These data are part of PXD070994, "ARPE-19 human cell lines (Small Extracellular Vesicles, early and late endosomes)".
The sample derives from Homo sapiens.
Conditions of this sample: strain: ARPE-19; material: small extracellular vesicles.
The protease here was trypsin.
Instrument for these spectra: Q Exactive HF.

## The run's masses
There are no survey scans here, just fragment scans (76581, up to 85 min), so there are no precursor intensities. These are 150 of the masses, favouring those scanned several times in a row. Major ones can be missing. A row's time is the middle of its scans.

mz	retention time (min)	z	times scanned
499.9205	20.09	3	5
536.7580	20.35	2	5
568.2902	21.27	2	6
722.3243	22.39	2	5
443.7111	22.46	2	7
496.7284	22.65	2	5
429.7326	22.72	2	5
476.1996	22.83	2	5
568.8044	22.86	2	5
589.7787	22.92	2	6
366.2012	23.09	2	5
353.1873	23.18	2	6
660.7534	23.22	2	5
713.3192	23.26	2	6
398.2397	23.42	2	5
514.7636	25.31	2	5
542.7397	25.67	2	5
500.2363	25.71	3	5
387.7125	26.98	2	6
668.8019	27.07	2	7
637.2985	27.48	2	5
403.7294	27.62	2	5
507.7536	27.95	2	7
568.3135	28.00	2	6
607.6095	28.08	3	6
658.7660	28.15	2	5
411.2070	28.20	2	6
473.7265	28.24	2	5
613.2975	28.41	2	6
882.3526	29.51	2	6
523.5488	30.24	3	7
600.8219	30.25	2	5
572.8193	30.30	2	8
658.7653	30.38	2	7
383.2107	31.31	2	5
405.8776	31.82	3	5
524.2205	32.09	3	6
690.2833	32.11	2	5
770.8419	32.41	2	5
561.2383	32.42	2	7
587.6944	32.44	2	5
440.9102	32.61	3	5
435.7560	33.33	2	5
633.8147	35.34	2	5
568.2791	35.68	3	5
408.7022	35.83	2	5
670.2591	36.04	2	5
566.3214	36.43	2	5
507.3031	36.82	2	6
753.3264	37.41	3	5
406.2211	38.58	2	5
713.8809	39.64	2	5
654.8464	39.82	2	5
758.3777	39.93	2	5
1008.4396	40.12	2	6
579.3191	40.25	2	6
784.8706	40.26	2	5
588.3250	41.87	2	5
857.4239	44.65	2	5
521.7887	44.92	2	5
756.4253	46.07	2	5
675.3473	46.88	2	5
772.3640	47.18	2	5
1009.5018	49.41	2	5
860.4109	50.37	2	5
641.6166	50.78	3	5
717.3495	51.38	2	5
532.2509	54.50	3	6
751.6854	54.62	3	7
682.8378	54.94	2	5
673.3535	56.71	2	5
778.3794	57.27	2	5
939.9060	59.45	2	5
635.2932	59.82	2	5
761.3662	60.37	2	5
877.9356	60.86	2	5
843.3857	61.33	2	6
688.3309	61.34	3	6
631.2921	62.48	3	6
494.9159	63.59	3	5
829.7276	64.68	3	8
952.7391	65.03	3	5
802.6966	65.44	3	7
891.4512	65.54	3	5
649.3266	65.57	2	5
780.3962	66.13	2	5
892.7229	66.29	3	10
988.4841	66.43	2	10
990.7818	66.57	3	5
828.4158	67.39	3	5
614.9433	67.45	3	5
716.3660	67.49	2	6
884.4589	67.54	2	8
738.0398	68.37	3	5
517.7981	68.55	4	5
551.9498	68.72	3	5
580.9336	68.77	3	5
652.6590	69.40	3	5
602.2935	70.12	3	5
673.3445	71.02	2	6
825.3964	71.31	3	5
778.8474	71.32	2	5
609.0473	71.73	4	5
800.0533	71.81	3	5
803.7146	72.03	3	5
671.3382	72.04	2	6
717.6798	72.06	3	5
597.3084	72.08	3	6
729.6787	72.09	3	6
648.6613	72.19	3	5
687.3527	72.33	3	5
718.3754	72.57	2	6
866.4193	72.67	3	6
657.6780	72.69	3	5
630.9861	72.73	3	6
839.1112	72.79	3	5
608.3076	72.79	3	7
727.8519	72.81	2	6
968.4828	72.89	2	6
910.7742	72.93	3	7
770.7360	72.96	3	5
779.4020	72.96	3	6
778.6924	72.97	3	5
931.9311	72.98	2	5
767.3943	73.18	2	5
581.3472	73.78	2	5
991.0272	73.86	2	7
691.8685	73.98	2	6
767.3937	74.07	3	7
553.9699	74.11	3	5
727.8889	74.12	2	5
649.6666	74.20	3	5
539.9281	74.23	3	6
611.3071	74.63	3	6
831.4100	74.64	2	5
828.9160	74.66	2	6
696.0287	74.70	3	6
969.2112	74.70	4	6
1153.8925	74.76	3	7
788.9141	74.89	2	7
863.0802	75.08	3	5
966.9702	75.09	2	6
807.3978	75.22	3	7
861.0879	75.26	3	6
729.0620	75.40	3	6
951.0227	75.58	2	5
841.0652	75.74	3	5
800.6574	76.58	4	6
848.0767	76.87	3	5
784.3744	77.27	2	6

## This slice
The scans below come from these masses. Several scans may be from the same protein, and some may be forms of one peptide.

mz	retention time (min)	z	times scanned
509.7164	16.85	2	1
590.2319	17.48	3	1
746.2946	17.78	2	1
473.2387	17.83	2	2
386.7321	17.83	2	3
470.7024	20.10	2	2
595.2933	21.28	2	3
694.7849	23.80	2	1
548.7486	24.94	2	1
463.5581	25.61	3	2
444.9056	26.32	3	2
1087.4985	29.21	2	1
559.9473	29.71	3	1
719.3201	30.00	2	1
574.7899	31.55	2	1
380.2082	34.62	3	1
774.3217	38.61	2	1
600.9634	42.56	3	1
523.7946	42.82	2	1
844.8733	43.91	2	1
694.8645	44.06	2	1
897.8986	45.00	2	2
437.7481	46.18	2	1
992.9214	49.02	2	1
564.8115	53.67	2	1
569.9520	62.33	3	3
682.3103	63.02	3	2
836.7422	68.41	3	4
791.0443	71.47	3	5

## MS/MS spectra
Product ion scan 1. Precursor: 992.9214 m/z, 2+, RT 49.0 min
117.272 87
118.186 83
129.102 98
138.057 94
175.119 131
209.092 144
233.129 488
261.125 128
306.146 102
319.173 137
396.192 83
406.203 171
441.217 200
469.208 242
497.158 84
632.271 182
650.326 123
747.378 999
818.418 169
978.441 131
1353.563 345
Fragment assignments: 175.119 (y1 +R), 319.173 (y3 +GS), 406.203 (y4 +S), 650.326 (y6 +PF), 747.378 (y7 +P), 818.418 (y8 +A), 978.441 (y9 +C(cam)), 1353.563 (y12 +SC(cam)Q), 209.092 (b2 +(pyro)-QP), 306.146 (b3 +P), 469.208 (b4 +Y), 632.271 (b5 +Y), 233.129 (int PY-CO), 261.125 (int PY)
Proposed peptide: (pyro)-QPPYYSC(cam)QC(cam)APPFSGSR, 0.99

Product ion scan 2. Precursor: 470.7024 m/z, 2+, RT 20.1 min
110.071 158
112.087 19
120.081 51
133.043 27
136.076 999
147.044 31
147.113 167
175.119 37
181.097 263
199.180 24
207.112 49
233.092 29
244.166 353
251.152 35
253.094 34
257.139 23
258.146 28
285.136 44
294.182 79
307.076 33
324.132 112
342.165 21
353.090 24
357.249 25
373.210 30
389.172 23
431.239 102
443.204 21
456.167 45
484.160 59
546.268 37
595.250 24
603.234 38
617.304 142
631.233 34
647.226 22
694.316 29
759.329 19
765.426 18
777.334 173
Fragment assignments: 147.113 (y1 +K), 294.182 (y2 +F), 431.239 (y3 +H), 546.268 (y4 +D), 617.304 (y5 +A), 777.334 (y6 +C(cam)), 389.172 (y6²⁺), 647.226 (b5), 759.329 (y6-H2O), 253.094 (int DH), 257.139 (int HF-CO), 285.136 (int HF), 324.132 (int ADH), 484.160 (int C(cam)ADH), 110.071 (imm(H)), 120.081 (imm(F)), 133.043 (imm(C(cam))), 136.076 (imm(Y))
Proposed peptide: YC(cam)ADHFK, 0.99

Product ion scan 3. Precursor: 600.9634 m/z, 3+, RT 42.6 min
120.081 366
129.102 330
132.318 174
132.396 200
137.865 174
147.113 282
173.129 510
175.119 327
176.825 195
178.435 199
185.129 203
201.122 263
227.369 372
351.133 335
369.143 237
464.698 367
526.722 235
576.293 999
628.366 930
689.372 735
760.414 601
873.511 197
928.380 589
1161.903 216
Fragment assignments: 175.119 (y1 +R), 576.293 (y5), 689.372 (y6 +L), 760.414 (y7 +A), 873.511 (y8 +L), 928.380 (b8), 464.698 (b8²⁺), 173.129 (int TV-CO), 185.129 (int LA), 201.122 (int TV)
Proposed peptide: M(ox)TVHEGQELALGC(cam)LAR, 0.90

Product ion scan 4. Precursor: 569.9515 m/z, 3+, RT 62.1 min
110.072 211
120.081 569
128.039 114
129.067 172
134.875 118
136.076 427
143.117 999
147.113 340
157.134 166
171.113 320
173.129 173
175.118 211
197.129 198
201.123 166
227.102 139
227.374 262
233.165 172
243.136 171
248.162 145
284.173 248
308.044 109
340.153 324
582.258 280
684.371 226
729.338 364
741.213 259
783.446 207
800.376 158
Fragment assignments: none
Proposed peptide: unassigned

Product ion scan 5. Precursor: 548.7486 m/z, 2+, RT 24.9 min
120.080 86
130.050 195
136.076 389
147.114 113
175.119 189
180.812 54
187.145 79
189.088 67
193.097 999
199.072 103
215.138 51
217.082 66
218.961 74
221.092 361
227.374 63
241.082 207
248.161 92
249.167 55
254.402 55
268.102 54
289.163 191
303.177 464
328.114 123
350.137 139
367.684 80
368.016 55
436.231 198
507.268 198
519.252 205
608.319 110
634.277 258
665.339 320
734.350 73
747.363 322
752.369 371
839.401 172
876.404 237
Fragment assignments: 175.119 (y1 +R), 303.177 (y2 +Q), 519.252 (y4 +TD), 634.277 (y5 +D), 747.363 (y6 +L), 876.404 (y7 +E), 221.092 (b2 +GY), 350.137 (b3 +E), 193.097 (a2), 189.088 (int DT-CO), 199.072 (int DT-H2O), 217.082 (int DT), 136.076 (imm(Y))
Proposed peptide: GYELDTDQR, 0.99

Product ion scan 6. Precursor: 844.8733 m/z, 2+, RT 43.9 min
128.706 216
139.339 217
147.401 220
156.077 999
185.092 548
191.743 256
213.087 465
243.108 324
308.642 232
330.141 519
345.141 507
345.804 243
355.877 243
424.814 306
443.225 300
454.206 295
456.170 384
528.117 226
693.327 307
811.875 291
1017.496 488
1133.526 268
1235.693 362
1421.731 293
Fragment assignments: 156.077 (y1 +H), 243.108 (y2 +S), 330.141 (y3 +S), 443.225 (y4 +L), 693.327 (y6 +SY), 1017.496 (y10), 213.087 (b2 +DP), 456.170 (b4 +DQ), 185.092 (a2), 345.141 (int DQT)
Proposed peptide: DPDQTDGPGLSYLSSH, 0.99

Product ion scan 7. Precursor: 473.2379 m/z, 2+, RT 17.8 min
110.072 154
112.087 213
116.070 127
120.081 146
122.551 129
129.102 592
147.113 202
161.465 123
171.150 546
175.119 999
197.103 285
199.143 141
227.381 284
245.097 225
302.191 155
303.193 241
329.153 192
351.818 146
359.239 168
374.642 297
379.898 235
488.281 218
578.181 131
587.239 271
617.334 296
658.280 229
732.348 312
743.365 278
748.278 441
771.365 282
Fragment assignments: 175.119 (y1 +R), 359.239 (y3 +AL), 488.281 (y4 +E), 617.334 (y5 +E), 732.348 (y6 +D), 329.153 (b3 +GRD), 587.239 (b5 +EE), 658.280 (b6 +A), 771.365 (b7 +L), 197.103 (b2-NH3), 743.365 (a7), 112.087 (imm(R-NH3))
Proposed peptide: GRDEEALR, 0.90

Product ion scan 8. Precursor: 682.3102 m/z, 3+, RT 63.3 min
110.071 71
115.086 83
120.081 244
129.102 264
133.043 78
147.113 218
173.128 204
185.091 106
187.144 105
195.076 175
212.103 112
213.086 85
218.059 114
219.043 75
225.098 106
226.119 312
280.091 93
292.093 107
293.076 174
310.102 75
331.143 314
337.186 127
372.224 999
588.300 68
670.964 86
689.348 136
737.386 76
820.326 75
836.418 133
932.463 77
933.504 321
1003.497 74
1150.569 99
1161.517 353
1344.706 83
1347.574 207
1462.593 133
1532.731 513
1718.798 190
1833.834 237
Fragment assignments: none
Proposed peptide: no reliable match

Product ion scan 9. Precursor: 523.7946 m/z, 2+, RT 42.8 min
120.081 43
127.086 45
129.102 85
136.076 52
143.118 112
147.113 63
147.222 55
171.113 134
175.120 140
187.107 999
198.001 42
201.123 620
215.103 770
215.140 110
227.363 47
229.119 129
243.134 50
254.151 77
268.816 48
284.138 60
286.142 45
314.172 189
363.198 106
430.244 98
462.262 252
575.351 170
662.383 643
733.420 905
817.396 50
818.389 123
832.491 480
Fragment assignments: 175.120 (y1 +R), 363.198 (y3 +ST), 462.262 (y4 +V), 575.351 (y5 +L), 662.383 (y6 +S), 733.420 (y7 +A), 832.491 (y8 +V), 215.103 (b2 +DV), 314.172 (b3 +V), 187.107 (a2), 143.118 (int VA-CO), 171.113 (int VA), 201.123 (int SL)
Proposed peptide: DVVASLVSTR, 0.99

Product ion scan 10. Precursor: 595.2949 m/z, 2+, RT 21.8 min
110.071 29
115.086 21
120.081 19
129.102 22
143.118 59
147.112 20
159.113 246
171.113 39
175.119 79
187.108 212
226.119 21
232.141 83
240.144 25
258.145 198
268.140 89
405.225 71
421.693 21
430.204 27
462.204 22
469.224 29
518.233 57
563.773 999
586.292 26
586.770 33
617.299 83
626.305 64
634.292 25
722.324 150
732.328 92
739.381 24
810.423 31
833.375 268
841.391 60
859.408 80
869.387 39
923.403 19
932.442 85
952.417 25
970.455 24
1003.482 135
Fragment assignments: 175.119 (y1 +R), 232.141 (y2 +G), 518.233 (y5 +NGD), 617.299 (y6 +V), 732.328 (y7 +D), 833.375 (y8 +T), 932.442 (y9 +V), 1003.482 (y10 +A), 187.108 (b2 +SV), 258.145 (b3 +A), 159.113 (a2), 586.292 (precursor-H2O²⁺), 143.118 (int VA-CO), 171.113 (int VA)
Proposed peptide: SVAVTDVNGDGR, 0.99

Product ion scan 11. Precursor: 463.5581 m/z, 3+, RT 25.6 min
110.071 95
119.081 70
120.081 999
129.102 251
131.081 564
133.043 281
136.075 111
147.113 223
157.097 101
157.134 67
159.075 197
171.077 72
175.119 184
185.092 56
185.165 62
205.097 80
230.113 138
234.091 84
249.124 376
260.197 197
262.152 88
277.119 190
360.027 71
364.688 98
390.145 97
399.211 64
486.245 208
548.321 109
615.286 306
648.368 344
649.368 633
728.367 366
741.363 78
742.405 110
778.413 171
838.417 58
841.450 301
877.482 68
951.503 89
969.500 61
Fragment assignments: 175.119 (y1 +R), 262.152 (y2 +S), 399.211 (y3 +H), 486.245 (y4 +S), 615.286 (y5 +E), 728.367 (y6 +L), 364.688 (y6²⁺), 841.450 (y7 +I), 969.500 (y8 +Q), 159.075 (b2 +SA), 951.503 (y8-H2O), 131.081 (a2), 390.145 (int C(cam)TQ), 110.071 (imm(H)), 133.043 (imm(C(cam)))
Proposed peptide: SAC(cam)TQILESHSR, 0.99

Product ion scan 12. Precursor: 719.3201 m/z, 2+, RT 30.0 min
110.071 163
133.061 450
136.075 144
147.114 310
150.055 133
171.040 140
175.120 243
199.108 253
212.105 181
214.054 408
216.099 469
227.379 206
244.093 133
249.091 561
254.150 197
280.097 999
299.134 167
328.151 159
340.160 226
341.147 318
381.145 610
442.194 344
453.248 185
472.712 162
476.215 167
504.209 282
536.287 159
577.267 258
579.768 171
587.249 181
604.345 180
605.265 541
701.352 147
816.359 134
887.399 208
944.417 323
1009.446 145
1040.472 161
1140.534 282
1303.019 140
Fragment assignments: 133.061 (y1 +N), 280.097 (y2 +M(ox)), 381.145 (y3 +T), 199.108 (b2 +TP), 328.151 (b3 +E), 442.194 (b4 +N), 605.265 (b5 +Y), 816.359 (b7 +PN), 887.399 (b8 +A), 944.417 (b9 +G), 216.099 (y2-CH4SO), 476.215 (y4-H2O), 587.249 (b5-H2O), 1040.472 (b10-NH3), 1140.534 (b11-H2O), 577.267 (a5), 212.105 (int PN), 244.093 (int EN), 249.091 (int TM(ox)), 340.160 (int PNAG), 341.147 (int PEN), 453.248 (int PNAGL), 504.209 (int PENY), 136.075 (imm(Y))
Proposed peptide: TPENYPNAGLTM(ox)N, 0.99

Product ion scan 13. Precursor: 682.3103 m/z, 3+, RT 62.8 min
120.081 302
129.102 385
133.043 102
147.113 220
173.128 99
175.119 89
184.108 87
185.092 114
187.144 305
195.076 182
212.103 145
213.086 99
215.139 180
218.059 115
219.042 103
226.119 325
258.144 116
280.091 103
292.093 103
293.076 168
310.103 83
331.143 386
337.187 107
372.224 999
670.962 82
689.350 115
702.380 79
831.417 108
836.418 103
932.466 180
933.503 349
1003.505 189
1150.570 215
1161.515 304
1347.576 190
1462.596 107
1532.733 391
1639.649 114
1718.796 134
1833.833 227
Fragment assignments: none
Proposed peptide: no peptide assigned

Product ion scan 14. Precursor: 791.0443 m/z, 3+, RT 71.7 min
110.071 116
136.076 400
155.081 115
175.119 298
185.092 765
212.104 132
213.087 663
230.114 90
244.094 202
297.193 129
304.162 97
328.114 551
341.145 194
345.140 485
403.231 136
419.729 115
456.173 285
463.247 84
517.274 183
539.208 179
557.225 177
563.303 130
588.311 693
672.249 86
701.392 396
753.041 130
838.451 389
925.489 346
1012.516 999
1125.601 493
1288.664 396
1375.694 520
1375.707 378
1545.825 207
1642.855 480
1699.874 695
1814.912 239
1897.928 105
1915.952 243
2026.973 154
Compared with scan 6, this peptide measures about 682.38 Da heavier. The peaks in common include that scan's b2 and b4. Moved by the same mass: scan 6's y1 to 838.451 (y7 here), y2 to 925.489 (y8 here), y3 to 1012.516 (y9 here), y4 to 1125.601 (y10 here), y6 to 1375.694 (y12 here).
Fragment assignments: 175.119 (y1 +R), 304.162 (y2 +E), 403.231 (y3 +V), 517.274 (y4 +N), 588.311 (y5 +A), 701.392 (y6 +I), 838.451 (y7 +H), 419.729 (y7²⁺), 925.489 (y8 +S), 463.247 (y8²⁺), 1012.516 (y9 +S), 1125.601 (y10 +L), 563.303 (y10²⁺), 1288.664 (y11 +Y), 1375.694 (y12 +S), 1642.855 (y15 +PGL), 1699.874 (y16 +G), 1814.912 (y17 +D), 1915.952 (y18 +T), 213.087 (b2 +DP), 328.114 (b3 +D), 456.173 (b4 +Q), 557.225 (b5 +T), 672.249 (b6 +D), 1897.928 (y18-H2O), 2026.973 (y19-NH3), 539.208 (b5-H2O), 185.092 (a2), 155.081 (int GP), 212.104 (int GPG), 230.114 (int QT), 244.094 (int DQ), 341.145 (int PDQ), 345.140 (int DQT), 110.071 (imm(H)), 136.076 (imm(Y))
Proposed peptide: DPDQTDGPGLSYLSSHIANVER, 0.99

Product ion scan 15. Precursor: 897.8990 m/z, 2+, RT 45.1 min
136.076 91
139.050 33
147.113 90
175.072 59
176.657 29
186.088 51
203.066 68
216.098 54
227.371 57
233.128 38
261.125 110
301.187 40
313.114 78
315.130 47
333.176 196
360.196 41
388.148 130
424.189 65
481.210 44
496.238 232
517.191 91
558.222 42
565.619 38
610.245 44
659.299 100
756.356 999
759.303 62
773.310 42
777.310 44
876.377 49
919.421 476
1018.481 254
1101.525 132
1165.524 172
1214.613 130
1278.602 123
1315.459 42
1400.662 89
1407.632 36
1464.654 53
Fragment assignments: 147.113 (y1 +K), 333.176 (y3 +GE), 496.238 (y4 +Y), 659.299 (y5 +Y), 756.356 (y6 +P), 919.421 (y7 +Y), 1018.481 (y8 +V), 1165.524 (y9 +M(ox)), 1278.602 (y10 +L), 1407.632 (y11 +E), 1464.654 (y12 +G), 203.066 (b2 +DS), 388.148 (b4 +QG), 517.191 (b5 +E), 777.310 (b7 +LM(ox)), 876.377 (b8 +V), 1101.525 (y9-CH4SO), 1214.613 (y10-CH4SO), 313.114 (b3-H2O), 759.303 (b7-H2O), 175.072 (a2), 186.088 (int QG), 216.098 (int SQ), 261.125 (int LM(ox)), 315.130 (int QGE), 360.196 (int LM(ox)V), 424.189 (int YPY), 481.210 (int PYYG), 136.076 (imm(Y))
Proposed peptide: DSQGELM(ox)VYPYYGEK, 0.99

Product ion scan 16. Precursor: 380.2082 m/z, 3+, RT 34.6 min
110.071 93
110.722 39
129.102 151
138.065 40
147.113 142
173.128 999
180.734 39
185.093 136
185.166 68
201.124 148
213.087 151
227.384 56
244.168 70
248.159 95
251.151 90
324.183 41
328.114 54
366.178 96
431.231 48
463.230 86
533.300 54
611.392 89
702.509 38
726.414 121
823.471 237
Fragment assignments: 147.113 (y1 +K), 248.159 (y2 +T), 611.392 (y5 +LHL), 726.414 (y6 +D), 823.471 (y7 +P), 201.124 (b2 +SL), 129.102 (y1-H2O), 173.128 (a2), 185.093 (int DP-CO), 213.087 (int DP), 251.151 (int LH), 328.114 (int DPD), 366.178 (int DLH), 463.230 (int PDLH), 110.071 (imm(H))
Proposed peptide: SLDPDLHLTK, 0.99

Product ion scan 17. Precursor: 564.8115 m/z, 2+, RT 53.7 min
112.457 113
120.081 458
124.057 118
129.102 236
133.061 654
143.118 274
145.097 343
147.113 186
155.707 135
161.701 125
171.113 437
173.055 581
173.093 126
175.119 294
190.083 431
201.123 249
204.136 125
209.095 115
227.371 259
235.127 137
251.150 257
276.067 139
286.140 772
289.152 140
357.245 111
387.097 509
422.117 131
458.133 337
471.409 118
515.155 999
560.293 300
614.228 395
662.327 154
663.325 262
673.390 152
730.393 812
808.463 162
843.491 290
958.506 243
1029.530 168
Fragment assignments: 175.119 (y1 +R), 560.293 (y5), 673.390 (y6 +L), 730.393 (y7 +G), 843.491 (y8 +I), 958.506 (y9 +D), 1029.530 (y10 +A), 171.113 (b2 +VA), 286.140 (b3 +D), 143.118 (a2)
Proposed peptide: VADIGLAAWGR, 0.99

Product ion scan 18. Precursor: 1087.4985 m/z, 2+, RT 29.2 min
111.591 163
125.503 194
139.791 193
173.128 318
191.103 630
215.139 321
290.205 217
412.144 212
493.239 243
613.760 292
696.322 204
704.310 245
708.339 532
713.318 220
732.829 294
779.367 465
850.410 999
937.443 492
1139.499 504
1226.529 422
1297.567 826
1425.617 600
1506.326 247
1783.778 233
Fragment assignments: 191.103 (y2 +TA), 493.239 (b5), 708.339 (b7 +SQ), 779.367 (b8 +A), 850.410 (b9 +A), 937.443 (b10 +S), 1139.499 (b12 +SN(deam)), 1226.529 (b13 +S), 613.760 (b13²⁺), 1297.567 (b14 +A), 1425.617 (b15 +Q), 713.318 (b15²⁺), 1783.778 (b19), 704.310 (b15-H2O²⁺), 732.829 (b16-H2O²⁺), 215.139 (int LT)
Proposed peptide: KGGSYSQAASSN(deam)SAQGSDVSLTA, 0.98

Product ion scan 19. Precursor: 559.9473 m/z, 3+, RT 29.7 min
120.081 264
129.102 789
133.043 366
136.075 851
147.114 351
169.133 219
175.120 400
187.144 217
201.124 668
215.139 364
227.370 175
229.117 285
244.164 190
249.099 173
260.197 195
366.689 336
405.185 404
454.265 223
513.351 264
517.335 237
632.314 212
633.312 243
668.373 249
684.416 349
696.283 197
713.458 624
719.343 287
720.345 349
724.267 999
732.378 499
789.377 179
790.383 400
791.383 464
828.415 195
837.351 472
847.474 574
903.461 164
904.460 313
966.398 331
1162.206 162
Fragment assignments: none
Proposed peptide: none found

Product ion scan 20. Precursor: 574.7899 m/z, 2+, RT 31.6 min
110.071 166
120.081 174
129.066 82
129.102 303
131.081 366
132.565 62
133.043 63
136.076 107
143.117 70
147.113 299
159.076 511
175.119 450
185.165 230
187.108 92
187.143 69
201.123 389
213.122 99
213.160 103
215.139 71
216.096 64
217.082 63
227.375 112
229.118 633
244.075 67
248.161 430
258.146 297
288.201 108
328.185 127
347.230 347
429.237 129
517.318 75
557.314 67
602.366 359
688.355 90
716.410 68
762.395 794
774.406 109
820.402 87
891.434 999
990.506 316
Fragment assignments: 175.119 (y1 +R), 288.201 (y2 +L), 602.366 (y5 +SNL), 762.395 (y6 +C(cam)), 891.434 (y7 +E), 990.506 (y8 +V), 159.076 (b2 +SA), 258.146 (b3 +V), 131.081 (a2), 201.123 (int VE-CO), 229.118 (int VE), 133.043 (imm(C(cam)))
Proposed peptide: SAVEC(cam)SNLLR, 0.99

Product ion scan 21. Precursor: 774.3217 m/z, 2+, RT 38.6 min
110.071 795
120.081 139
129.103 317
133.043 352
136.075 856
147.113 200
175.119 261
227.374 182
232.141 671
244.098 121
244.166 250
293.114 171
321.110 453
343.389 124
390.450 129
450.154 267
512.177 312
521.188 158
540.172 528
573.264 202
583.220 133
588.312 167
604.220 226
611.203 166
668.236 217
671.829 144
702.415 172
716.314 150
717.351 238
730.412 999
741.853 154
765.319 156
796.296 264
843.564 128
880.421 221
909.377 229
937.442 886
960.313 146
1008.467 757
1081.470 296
Fragment assignments: 175.119 (y1 +R), 232.141 (y2 +G), 588.312 (y6), 717.351 (y7 +E), 880.421 (y8 +Y), 937.442 (y9 +G), 1008.467 (y10 +A), 573.264 (y11²⁺ +H), 540.172 (b4), 611.203 (b5 +A), 668.236 (b6 +G), 512.177 (a4), 765.319 (precursor-H2O²⁺), 293.114 (int YE), 110.071 (imm(H)), 133.043 (imm(C(cam))), 136.075 (imm(Y))
Proposed peptide: C(pyrocam)VC(cam)HAGYELGADGR, 0.75

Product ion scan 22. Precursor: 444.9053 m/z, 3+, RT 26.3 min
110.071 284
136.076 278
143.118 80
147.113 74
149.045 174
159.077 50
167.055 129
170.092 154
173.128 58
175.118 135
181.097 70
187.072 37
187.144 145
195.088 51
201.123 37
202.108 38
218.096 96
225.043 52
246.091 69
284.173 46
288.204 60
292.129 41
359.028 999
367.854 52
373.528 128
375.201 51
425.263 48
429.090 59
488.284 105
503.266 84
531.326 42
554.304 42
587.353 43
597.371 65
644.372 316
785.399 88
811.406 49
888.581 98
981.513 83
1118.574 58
Fragment assignments: 175.118 (y1 +R), 288.204 (y2 +L), 425.263 (y3 +H), 554.304 (y4 +E), 811.406 (y6 +EQ), 981.513 (y8 +GL), 1118.574 (y9 +H), 373.528 (y9³⁺), 187.144 (a2), 110.071 (imm(H))
Proposed peptide: TLHGLEQEHLR, 0.99

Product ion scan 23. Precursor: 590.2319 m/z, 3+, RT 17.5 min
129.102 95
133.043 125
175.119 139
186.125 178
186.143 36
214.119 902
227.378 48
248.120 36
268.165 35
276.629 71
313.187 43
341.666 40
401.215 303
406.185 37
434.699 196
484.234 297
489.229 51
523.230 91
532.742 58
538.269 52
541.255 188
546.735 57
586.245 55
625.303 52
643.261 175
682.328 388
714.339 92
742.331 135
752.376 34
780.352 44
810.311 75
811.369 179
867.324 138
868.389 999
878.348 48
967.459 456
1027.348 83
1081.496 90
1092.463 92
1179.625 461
Fragment assignments: 175.119 (y1 +R), 523.230 (y4 +STC(cam)), 810.311 (y7 +GDD), 867.324 (y8 +G), 1027.348 (y9 +C(cam)), 586.245 (b5), 643.261 (b6 +G), 742.331 (b7 +V), 714.339 (a7), 133.043 (imm(C(cam)))
Proposed peptide: RPDGC(cam)GVC(cam)GGDDSTC(cam)R, 0.90
Likely co-fragmented peptide: VNVGEGSHPER, charge 2, m/z 590.79; its peaks: 214.119 (b2), 313.187 (b3), 401.215 (y3), 625.303 (y5), 682.328 (y6), 811.369 (y7), 868.389 (y8), 967.459 (y9), 1081.496 (y10)

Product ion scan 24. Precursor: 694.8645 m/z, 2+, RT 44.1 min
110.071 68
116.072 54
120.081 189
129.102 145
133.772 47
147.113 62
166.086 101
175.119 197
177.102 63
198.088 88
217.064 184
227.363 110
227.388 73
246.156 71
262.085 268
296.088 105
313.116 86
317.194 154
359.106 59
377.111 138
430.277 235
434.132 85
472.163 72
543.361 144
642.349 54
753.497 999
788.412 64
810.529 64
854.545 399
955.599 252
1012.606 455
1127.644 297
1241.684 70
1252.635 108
Fragment assignments: 175.119 (y1 +R), 246.156 (y2 +A), 317.194 (y3 +A), 430.277 (y4 +L), 543.361 (y5 +I), 753.497 (y7 +PL), 854.545 (y8 +T), 955.599 (y9 +T), 1012.606 (y10 +G), 1127.644 (y11 +D), 1241.684 (y12 +N), 262.085 (b2 +M(ox)N), 377.111 (b3 +D), 434.132 (b4 +G), 198.088 (b2-CH4SO), 313.116 (b3-CH4SO), 359.106 (b3-H2O)
Proposed peptide: M(ox)NDGTTPLILAAR, 0.99

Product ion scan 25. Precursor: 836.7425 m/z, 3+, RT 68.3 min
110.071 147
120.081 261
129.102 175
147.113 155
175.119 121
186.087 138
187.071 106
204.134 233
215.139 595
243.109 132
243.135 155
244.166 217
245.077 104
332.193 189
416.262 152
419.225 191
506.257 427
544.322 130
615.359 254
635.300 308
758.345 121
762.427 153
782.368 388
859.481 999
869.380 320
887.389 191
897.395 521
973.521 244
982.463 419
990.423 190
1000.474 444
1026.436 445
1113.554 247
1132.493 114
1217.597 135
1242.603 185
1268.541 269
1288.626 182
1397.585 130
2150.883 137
Fragment assignments: 175.119 (y1 +R), 416.262 (y4 +GAL), 544.322 (y5 +Q), 615.359 (y6 +A), 762.427 (y7 +F), 859.481 (y8 +P), 973.521 (y9 +N), 1217.597 (y11 +DE), 1288.626 (y12 +A), 990.423 (b11-H2O), 186.087 (int GAG), 120.081 (imm(F))
Proposed peptide: VSN(deam)GAGTM(ox)SVSLVADENPFAQGALR, 0.65 / VSNGAGTM(ox)SVSLVADENPFAQGALR with an M+1 precursor, 0.10
Either deamidation, or the instrument picked a heavier isotope.

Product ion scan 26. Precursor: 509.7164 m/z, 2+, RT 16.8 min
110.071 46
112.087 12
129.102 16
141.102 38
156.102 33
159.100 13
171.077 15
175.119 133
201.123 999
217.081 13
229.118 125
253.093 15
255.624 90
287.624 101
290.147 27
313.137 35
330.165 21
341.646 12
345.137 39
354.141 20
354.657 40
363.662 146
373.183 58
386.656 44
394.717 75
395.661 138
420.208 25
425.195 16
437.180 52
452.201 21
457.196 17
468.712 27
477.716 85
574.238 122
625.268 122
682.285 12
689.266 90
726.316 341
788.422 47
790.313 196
Fragment assignments: 175.119 (y1 +R), 290.147 (y2 +D), 437.180 (y3 +M(ox)), 574.238 (y4 +H), 287.624 (y4²⁺), 689.266 (y5 +D), 345.137 (y5²⁺), 790.313 (y6 +T), 395.661 (y6²⁺), 452.201 (y7²⁺ +I), 229.118 (b2 +DI), 330.165 (b3 +T), 373.183 (y3-CH4SO), 255.624 (y4-CH4SO²⁺), 625.268 (y5-CH4SO), 313.137 (y5-CH4SO²⁺), 726.316 (y6-CH4SO), 363.662 (y6-CH4SO²⁺), 386.656 (y6-H2O²⁺), 201.123 (a2), 477.716 (precursor-CH4SO²⁺), 217.081 (int TD), 253.093 (int DH), 354.141 (int TDH), 110.071 (imm(H)), 112.087 (imm(R-NH3))
Proposed peptide: DITDHM(ox)DR, 0.99

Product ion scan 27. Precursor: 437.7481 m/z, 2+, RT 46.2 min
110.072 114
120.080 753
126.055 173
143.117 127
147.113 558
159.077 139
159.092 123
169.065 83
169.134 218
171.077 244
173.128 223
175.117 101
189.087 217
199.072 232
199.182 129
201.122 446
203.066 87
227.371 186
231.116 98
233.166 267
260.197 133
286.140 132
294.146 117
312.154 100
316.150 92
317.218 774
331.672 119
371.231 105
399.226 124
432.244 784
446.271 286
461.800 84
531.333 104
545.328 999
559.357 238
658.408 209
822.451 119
Fragment assignments: 147.113 (y1 +K), 260.197 (y2 +L), 317.218 (y3 +G), 432.244 (y4 +D), 545.328 (y5 +L), 658.408 (y6 +I), 199.072 (b2-H2O), 312.154 (b3-H2O), 189.087 (a2), 173.128 (int SI-CO), 201.122 (int SI), 286.140 (int LDG), 399.226 (int ILDG)
Proposed peptide: ESILDGLK, 0.65 / ESLIDGIK, 0.30
These differ only by I and L, which have the same mass.

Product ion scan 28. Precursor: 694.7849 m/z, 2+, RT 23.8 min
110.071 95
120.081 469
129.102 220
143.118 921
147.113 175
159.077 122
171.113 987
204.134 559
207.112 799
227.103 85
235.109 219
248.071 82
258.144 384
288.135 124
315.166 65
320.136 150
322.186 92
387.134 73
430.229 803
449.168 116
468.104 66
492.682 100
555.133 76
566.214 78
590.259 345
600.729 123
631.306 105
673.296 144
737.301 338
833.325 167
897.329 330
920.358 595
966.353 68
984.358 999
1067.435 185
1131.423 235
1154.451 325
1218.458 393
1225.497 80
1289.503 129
Fragment assignments: 147.113 (y1 +K), 204.134 (y2 +G), 430.229 (y4 +PE), 590.259 (y5 +C(cam)), 737.301 (y6 +M(ox)), 897.329 (y7 +C(cam)), 449.168 (y7²⁺), 984.358 (y8 +S), 492.682 (y8²⁺), 1131.423 (y9 +F), 566.214 (y9²⁺), 1218.458 (y10 +S), 1289.503 (y11 +A), 171.113 (b2 +VA), 258.144 (b3 +S), 129.102 (y1-H2O), 315.166 (y3-H2O), 673.296 (y6-CH4SO), 833.325 (y7-CH4SO), 920.358 (y8-CH4SO), 966.353 (y8-H2O), 1067.435 (y9-CH4SO), 600.729 (y10-H2O²⁺), 1225.497 (y11-CH4SO), 143.118 (a2), 159.077 (int AS), 207.112 (int SF-CO), 227.103 (int PE), 235.109 (int SF), 248.071 (int SC(cam)), 387.134 (int C(cam)PE), 468.104 (int C(cam)M(ox)C(cam)), 555.133 (int SC(cam)M(ox)C(cam)), 120.081 (imm(F))
Proposed peptide: VASFSC(cam)M(ox)C(cam)PEGK, 0.99

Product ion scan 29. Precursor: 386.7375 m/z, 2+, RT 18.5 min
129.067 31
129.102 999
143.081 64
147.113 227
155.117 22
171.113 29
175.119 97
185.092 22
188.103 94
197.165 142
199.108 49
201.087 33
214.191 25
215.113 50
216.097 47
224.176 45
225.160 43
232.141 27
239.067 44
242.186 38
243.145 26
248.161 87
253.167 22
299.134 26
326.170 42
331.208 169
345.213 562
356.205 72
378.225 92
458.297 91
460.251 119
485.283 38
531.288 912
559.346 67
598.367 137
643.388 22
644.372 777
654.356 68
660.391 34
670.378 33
Fragment assignments: 175.119 (y1 +R), 232.141 (y2 +G), 331.208 (y3 +V), 460.251 (y4 +E), 531.288 (y5 +A), 644.372 (y6 +L), 242.186 (b2 +KL), 215.113 (y2-NH3), 224.176 (b2-H2O), 225.160 (b2-NH3), 214.191 (a2), 378.225 (precursor-NH3²⁺), 201.087 (int AE)
Proposed peptide: KLAEVGR, 0.99
Likely co-fragmented peptide: NTTIPTK, charge 2, m/z 387.72; its peaks: 147.113 (y1), 216.097 (b2), 248.161 (y2), 345.213 (y3), 458.297 (y4), 559.346 (y5), 660.391 (y6)

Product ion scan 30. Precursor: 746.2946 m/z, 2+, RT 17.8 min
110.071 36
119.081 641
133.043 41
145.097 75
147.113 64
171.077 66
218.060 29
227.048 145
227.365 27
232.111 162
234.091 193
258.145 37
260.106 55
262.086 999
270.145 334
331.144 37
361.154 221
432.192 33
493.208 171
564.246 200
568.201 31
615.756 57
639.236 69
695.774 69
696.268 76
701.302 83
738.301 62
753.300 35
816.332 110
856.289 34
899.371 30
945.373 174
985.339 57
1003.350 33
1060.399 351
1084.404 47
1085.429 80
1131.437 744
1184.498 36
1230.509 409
Fragment assignments: 1060.399 (y7), 331.144 (b3 +GSW), 432.192 (b4 +T), 816.332 (b7-H2O), 133.043 (imm(C(cam)))
Proposed peptide: GSWTC(cam)ELC(cam)C(cam)YR, 0.60

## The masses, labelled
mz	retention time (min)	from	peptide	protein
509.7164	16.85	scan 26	DITDHM(ox)DR	NOTCH2 (or a close relative)
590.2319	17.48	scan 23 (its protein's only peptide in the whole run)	RPDGC(cam)GVC(cam)GGDDSTC(cam)R	ADAMTSL4 (rests on one peptide)
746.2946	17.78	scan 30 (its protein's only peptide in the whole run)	GSWTC(cam)ELC(cam)C(cam)YR (uncertain)	MARCHF11, if the peptide is right (rests on one peptide)
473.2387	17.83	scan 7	GRDEEALR	SLC2A6
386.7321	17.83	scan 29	KLAEVGR	ITGA2B
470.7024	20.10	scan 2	YC(cam)ADHFK	NOTCH2
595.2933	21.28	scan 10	SVAVTDVNGDGR	ITGA2B
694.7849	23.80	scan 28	VASFSC(cam)M(ox)C(cam)PEGK	NOTCH2
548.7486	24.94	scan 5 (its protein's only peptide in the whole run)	GYELDTDQR	MEGF6 (rests on one peptide)
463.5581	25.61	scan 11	SAC(cam)TQILESHSR	EVC2
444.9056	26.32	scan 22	TLHGLEQEHLR	EVC2
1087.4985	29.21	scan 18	KGGSYSQAASSN(deam)SAQGSDVSLTA	HLA-H
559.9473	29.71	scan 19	not assigned	-
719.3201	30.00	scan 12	TPENYPNAGLTM(ox)N	PLG
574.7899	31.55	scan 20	SAVEC(cam)SNLLR	EVC2
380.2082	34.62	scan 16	SLDPDLHLTK	SLC2A6
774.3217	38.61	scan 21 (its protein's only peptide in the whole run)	C(pyrocam)VC(cam)HAGYELGADGR (uncertain)	MEGF6, if the peptide is right (rests on one peptide)
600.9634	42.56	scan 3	M(ox)TVHEGQELALGC(cam)LAR	IGSF8
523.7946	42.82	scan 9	DVVASLVSTR	NEO1
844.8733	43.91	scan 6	DPDQTDGPGLSYLSSH	GSN of Bos taurus, a contaminant
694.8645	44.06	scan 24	M(ox)NDGTTPLILAAR	NOTCH2
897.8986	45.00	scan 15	DSQGELM(ox)VYPYYGEK	NOTCH2
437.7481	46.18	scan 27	ESILDGLK (I or L uncertain)	AHCY (or a close relative)
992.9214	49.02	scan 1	(pyro)-QPPYYSC(cam)QC(cam)APPFSGSR	NOTCH2
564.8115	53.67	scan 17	VADIGLAAWGR	AHCY
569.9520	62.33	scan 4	not assigned	-
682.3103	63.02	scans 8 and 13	not assigned	-
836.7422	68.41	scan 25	VSN(deam)GAGTM(ox)SVSLVADENPFAQGALR (uncertain)	GSN of Bos taurus, a contaminant, if the peptide is right
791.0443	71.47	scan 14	DPDQTDGPGLSYLSSHIANVER	GSN of Bos taurus, a contaminant

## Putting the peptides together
- Scans 1, 2, 15, 24, 26 and 28: 6 peptides of Neurogenic locus notch homolog protein 2 (NOTCH2, Q04721). These scans cover residues 357-368, 1394-1410, 1508-1514, 1582-1596, 1941-1953 and 2037-2044 of its 2471 residues. 1 of the peptides could also come from a close relative.
- Scans 6 and 14: 2 peptides of Gelsolin (GSN, Q3SX14, Bos taurus), a common contaminant. These scans cover residues 347-368 of its 731 residues. Scan 25 may belong here too.
- Scans 7 and 16: 2 peptides of Solute carrier family 2, facilitated glucose transporter member 6 (SLC2A6, Q9UGQ3). These scans cover residues 69-78 and 225-232 of its 507 residues.
- Scans 10 and 29: 2 peptides of Integrin alpha-IIb (ITGA2B, P08514). These scans cover residues 323-334 and 352-358 of its 1039 residues.
- Scans 11, 20 and 22: 3 peptides of Limbin (EVC2, Q86UK5). These scans cover residues 491-511 and 1008-1019 of its 1308 residues.
- Scans 17 and 27: 2 peptides of Adenosylhomocysteinase (AHCY, P23526). These scans cover residues 9-19 and 197-204 of its 432 residues. 1 of the peptides could also come from a close relative.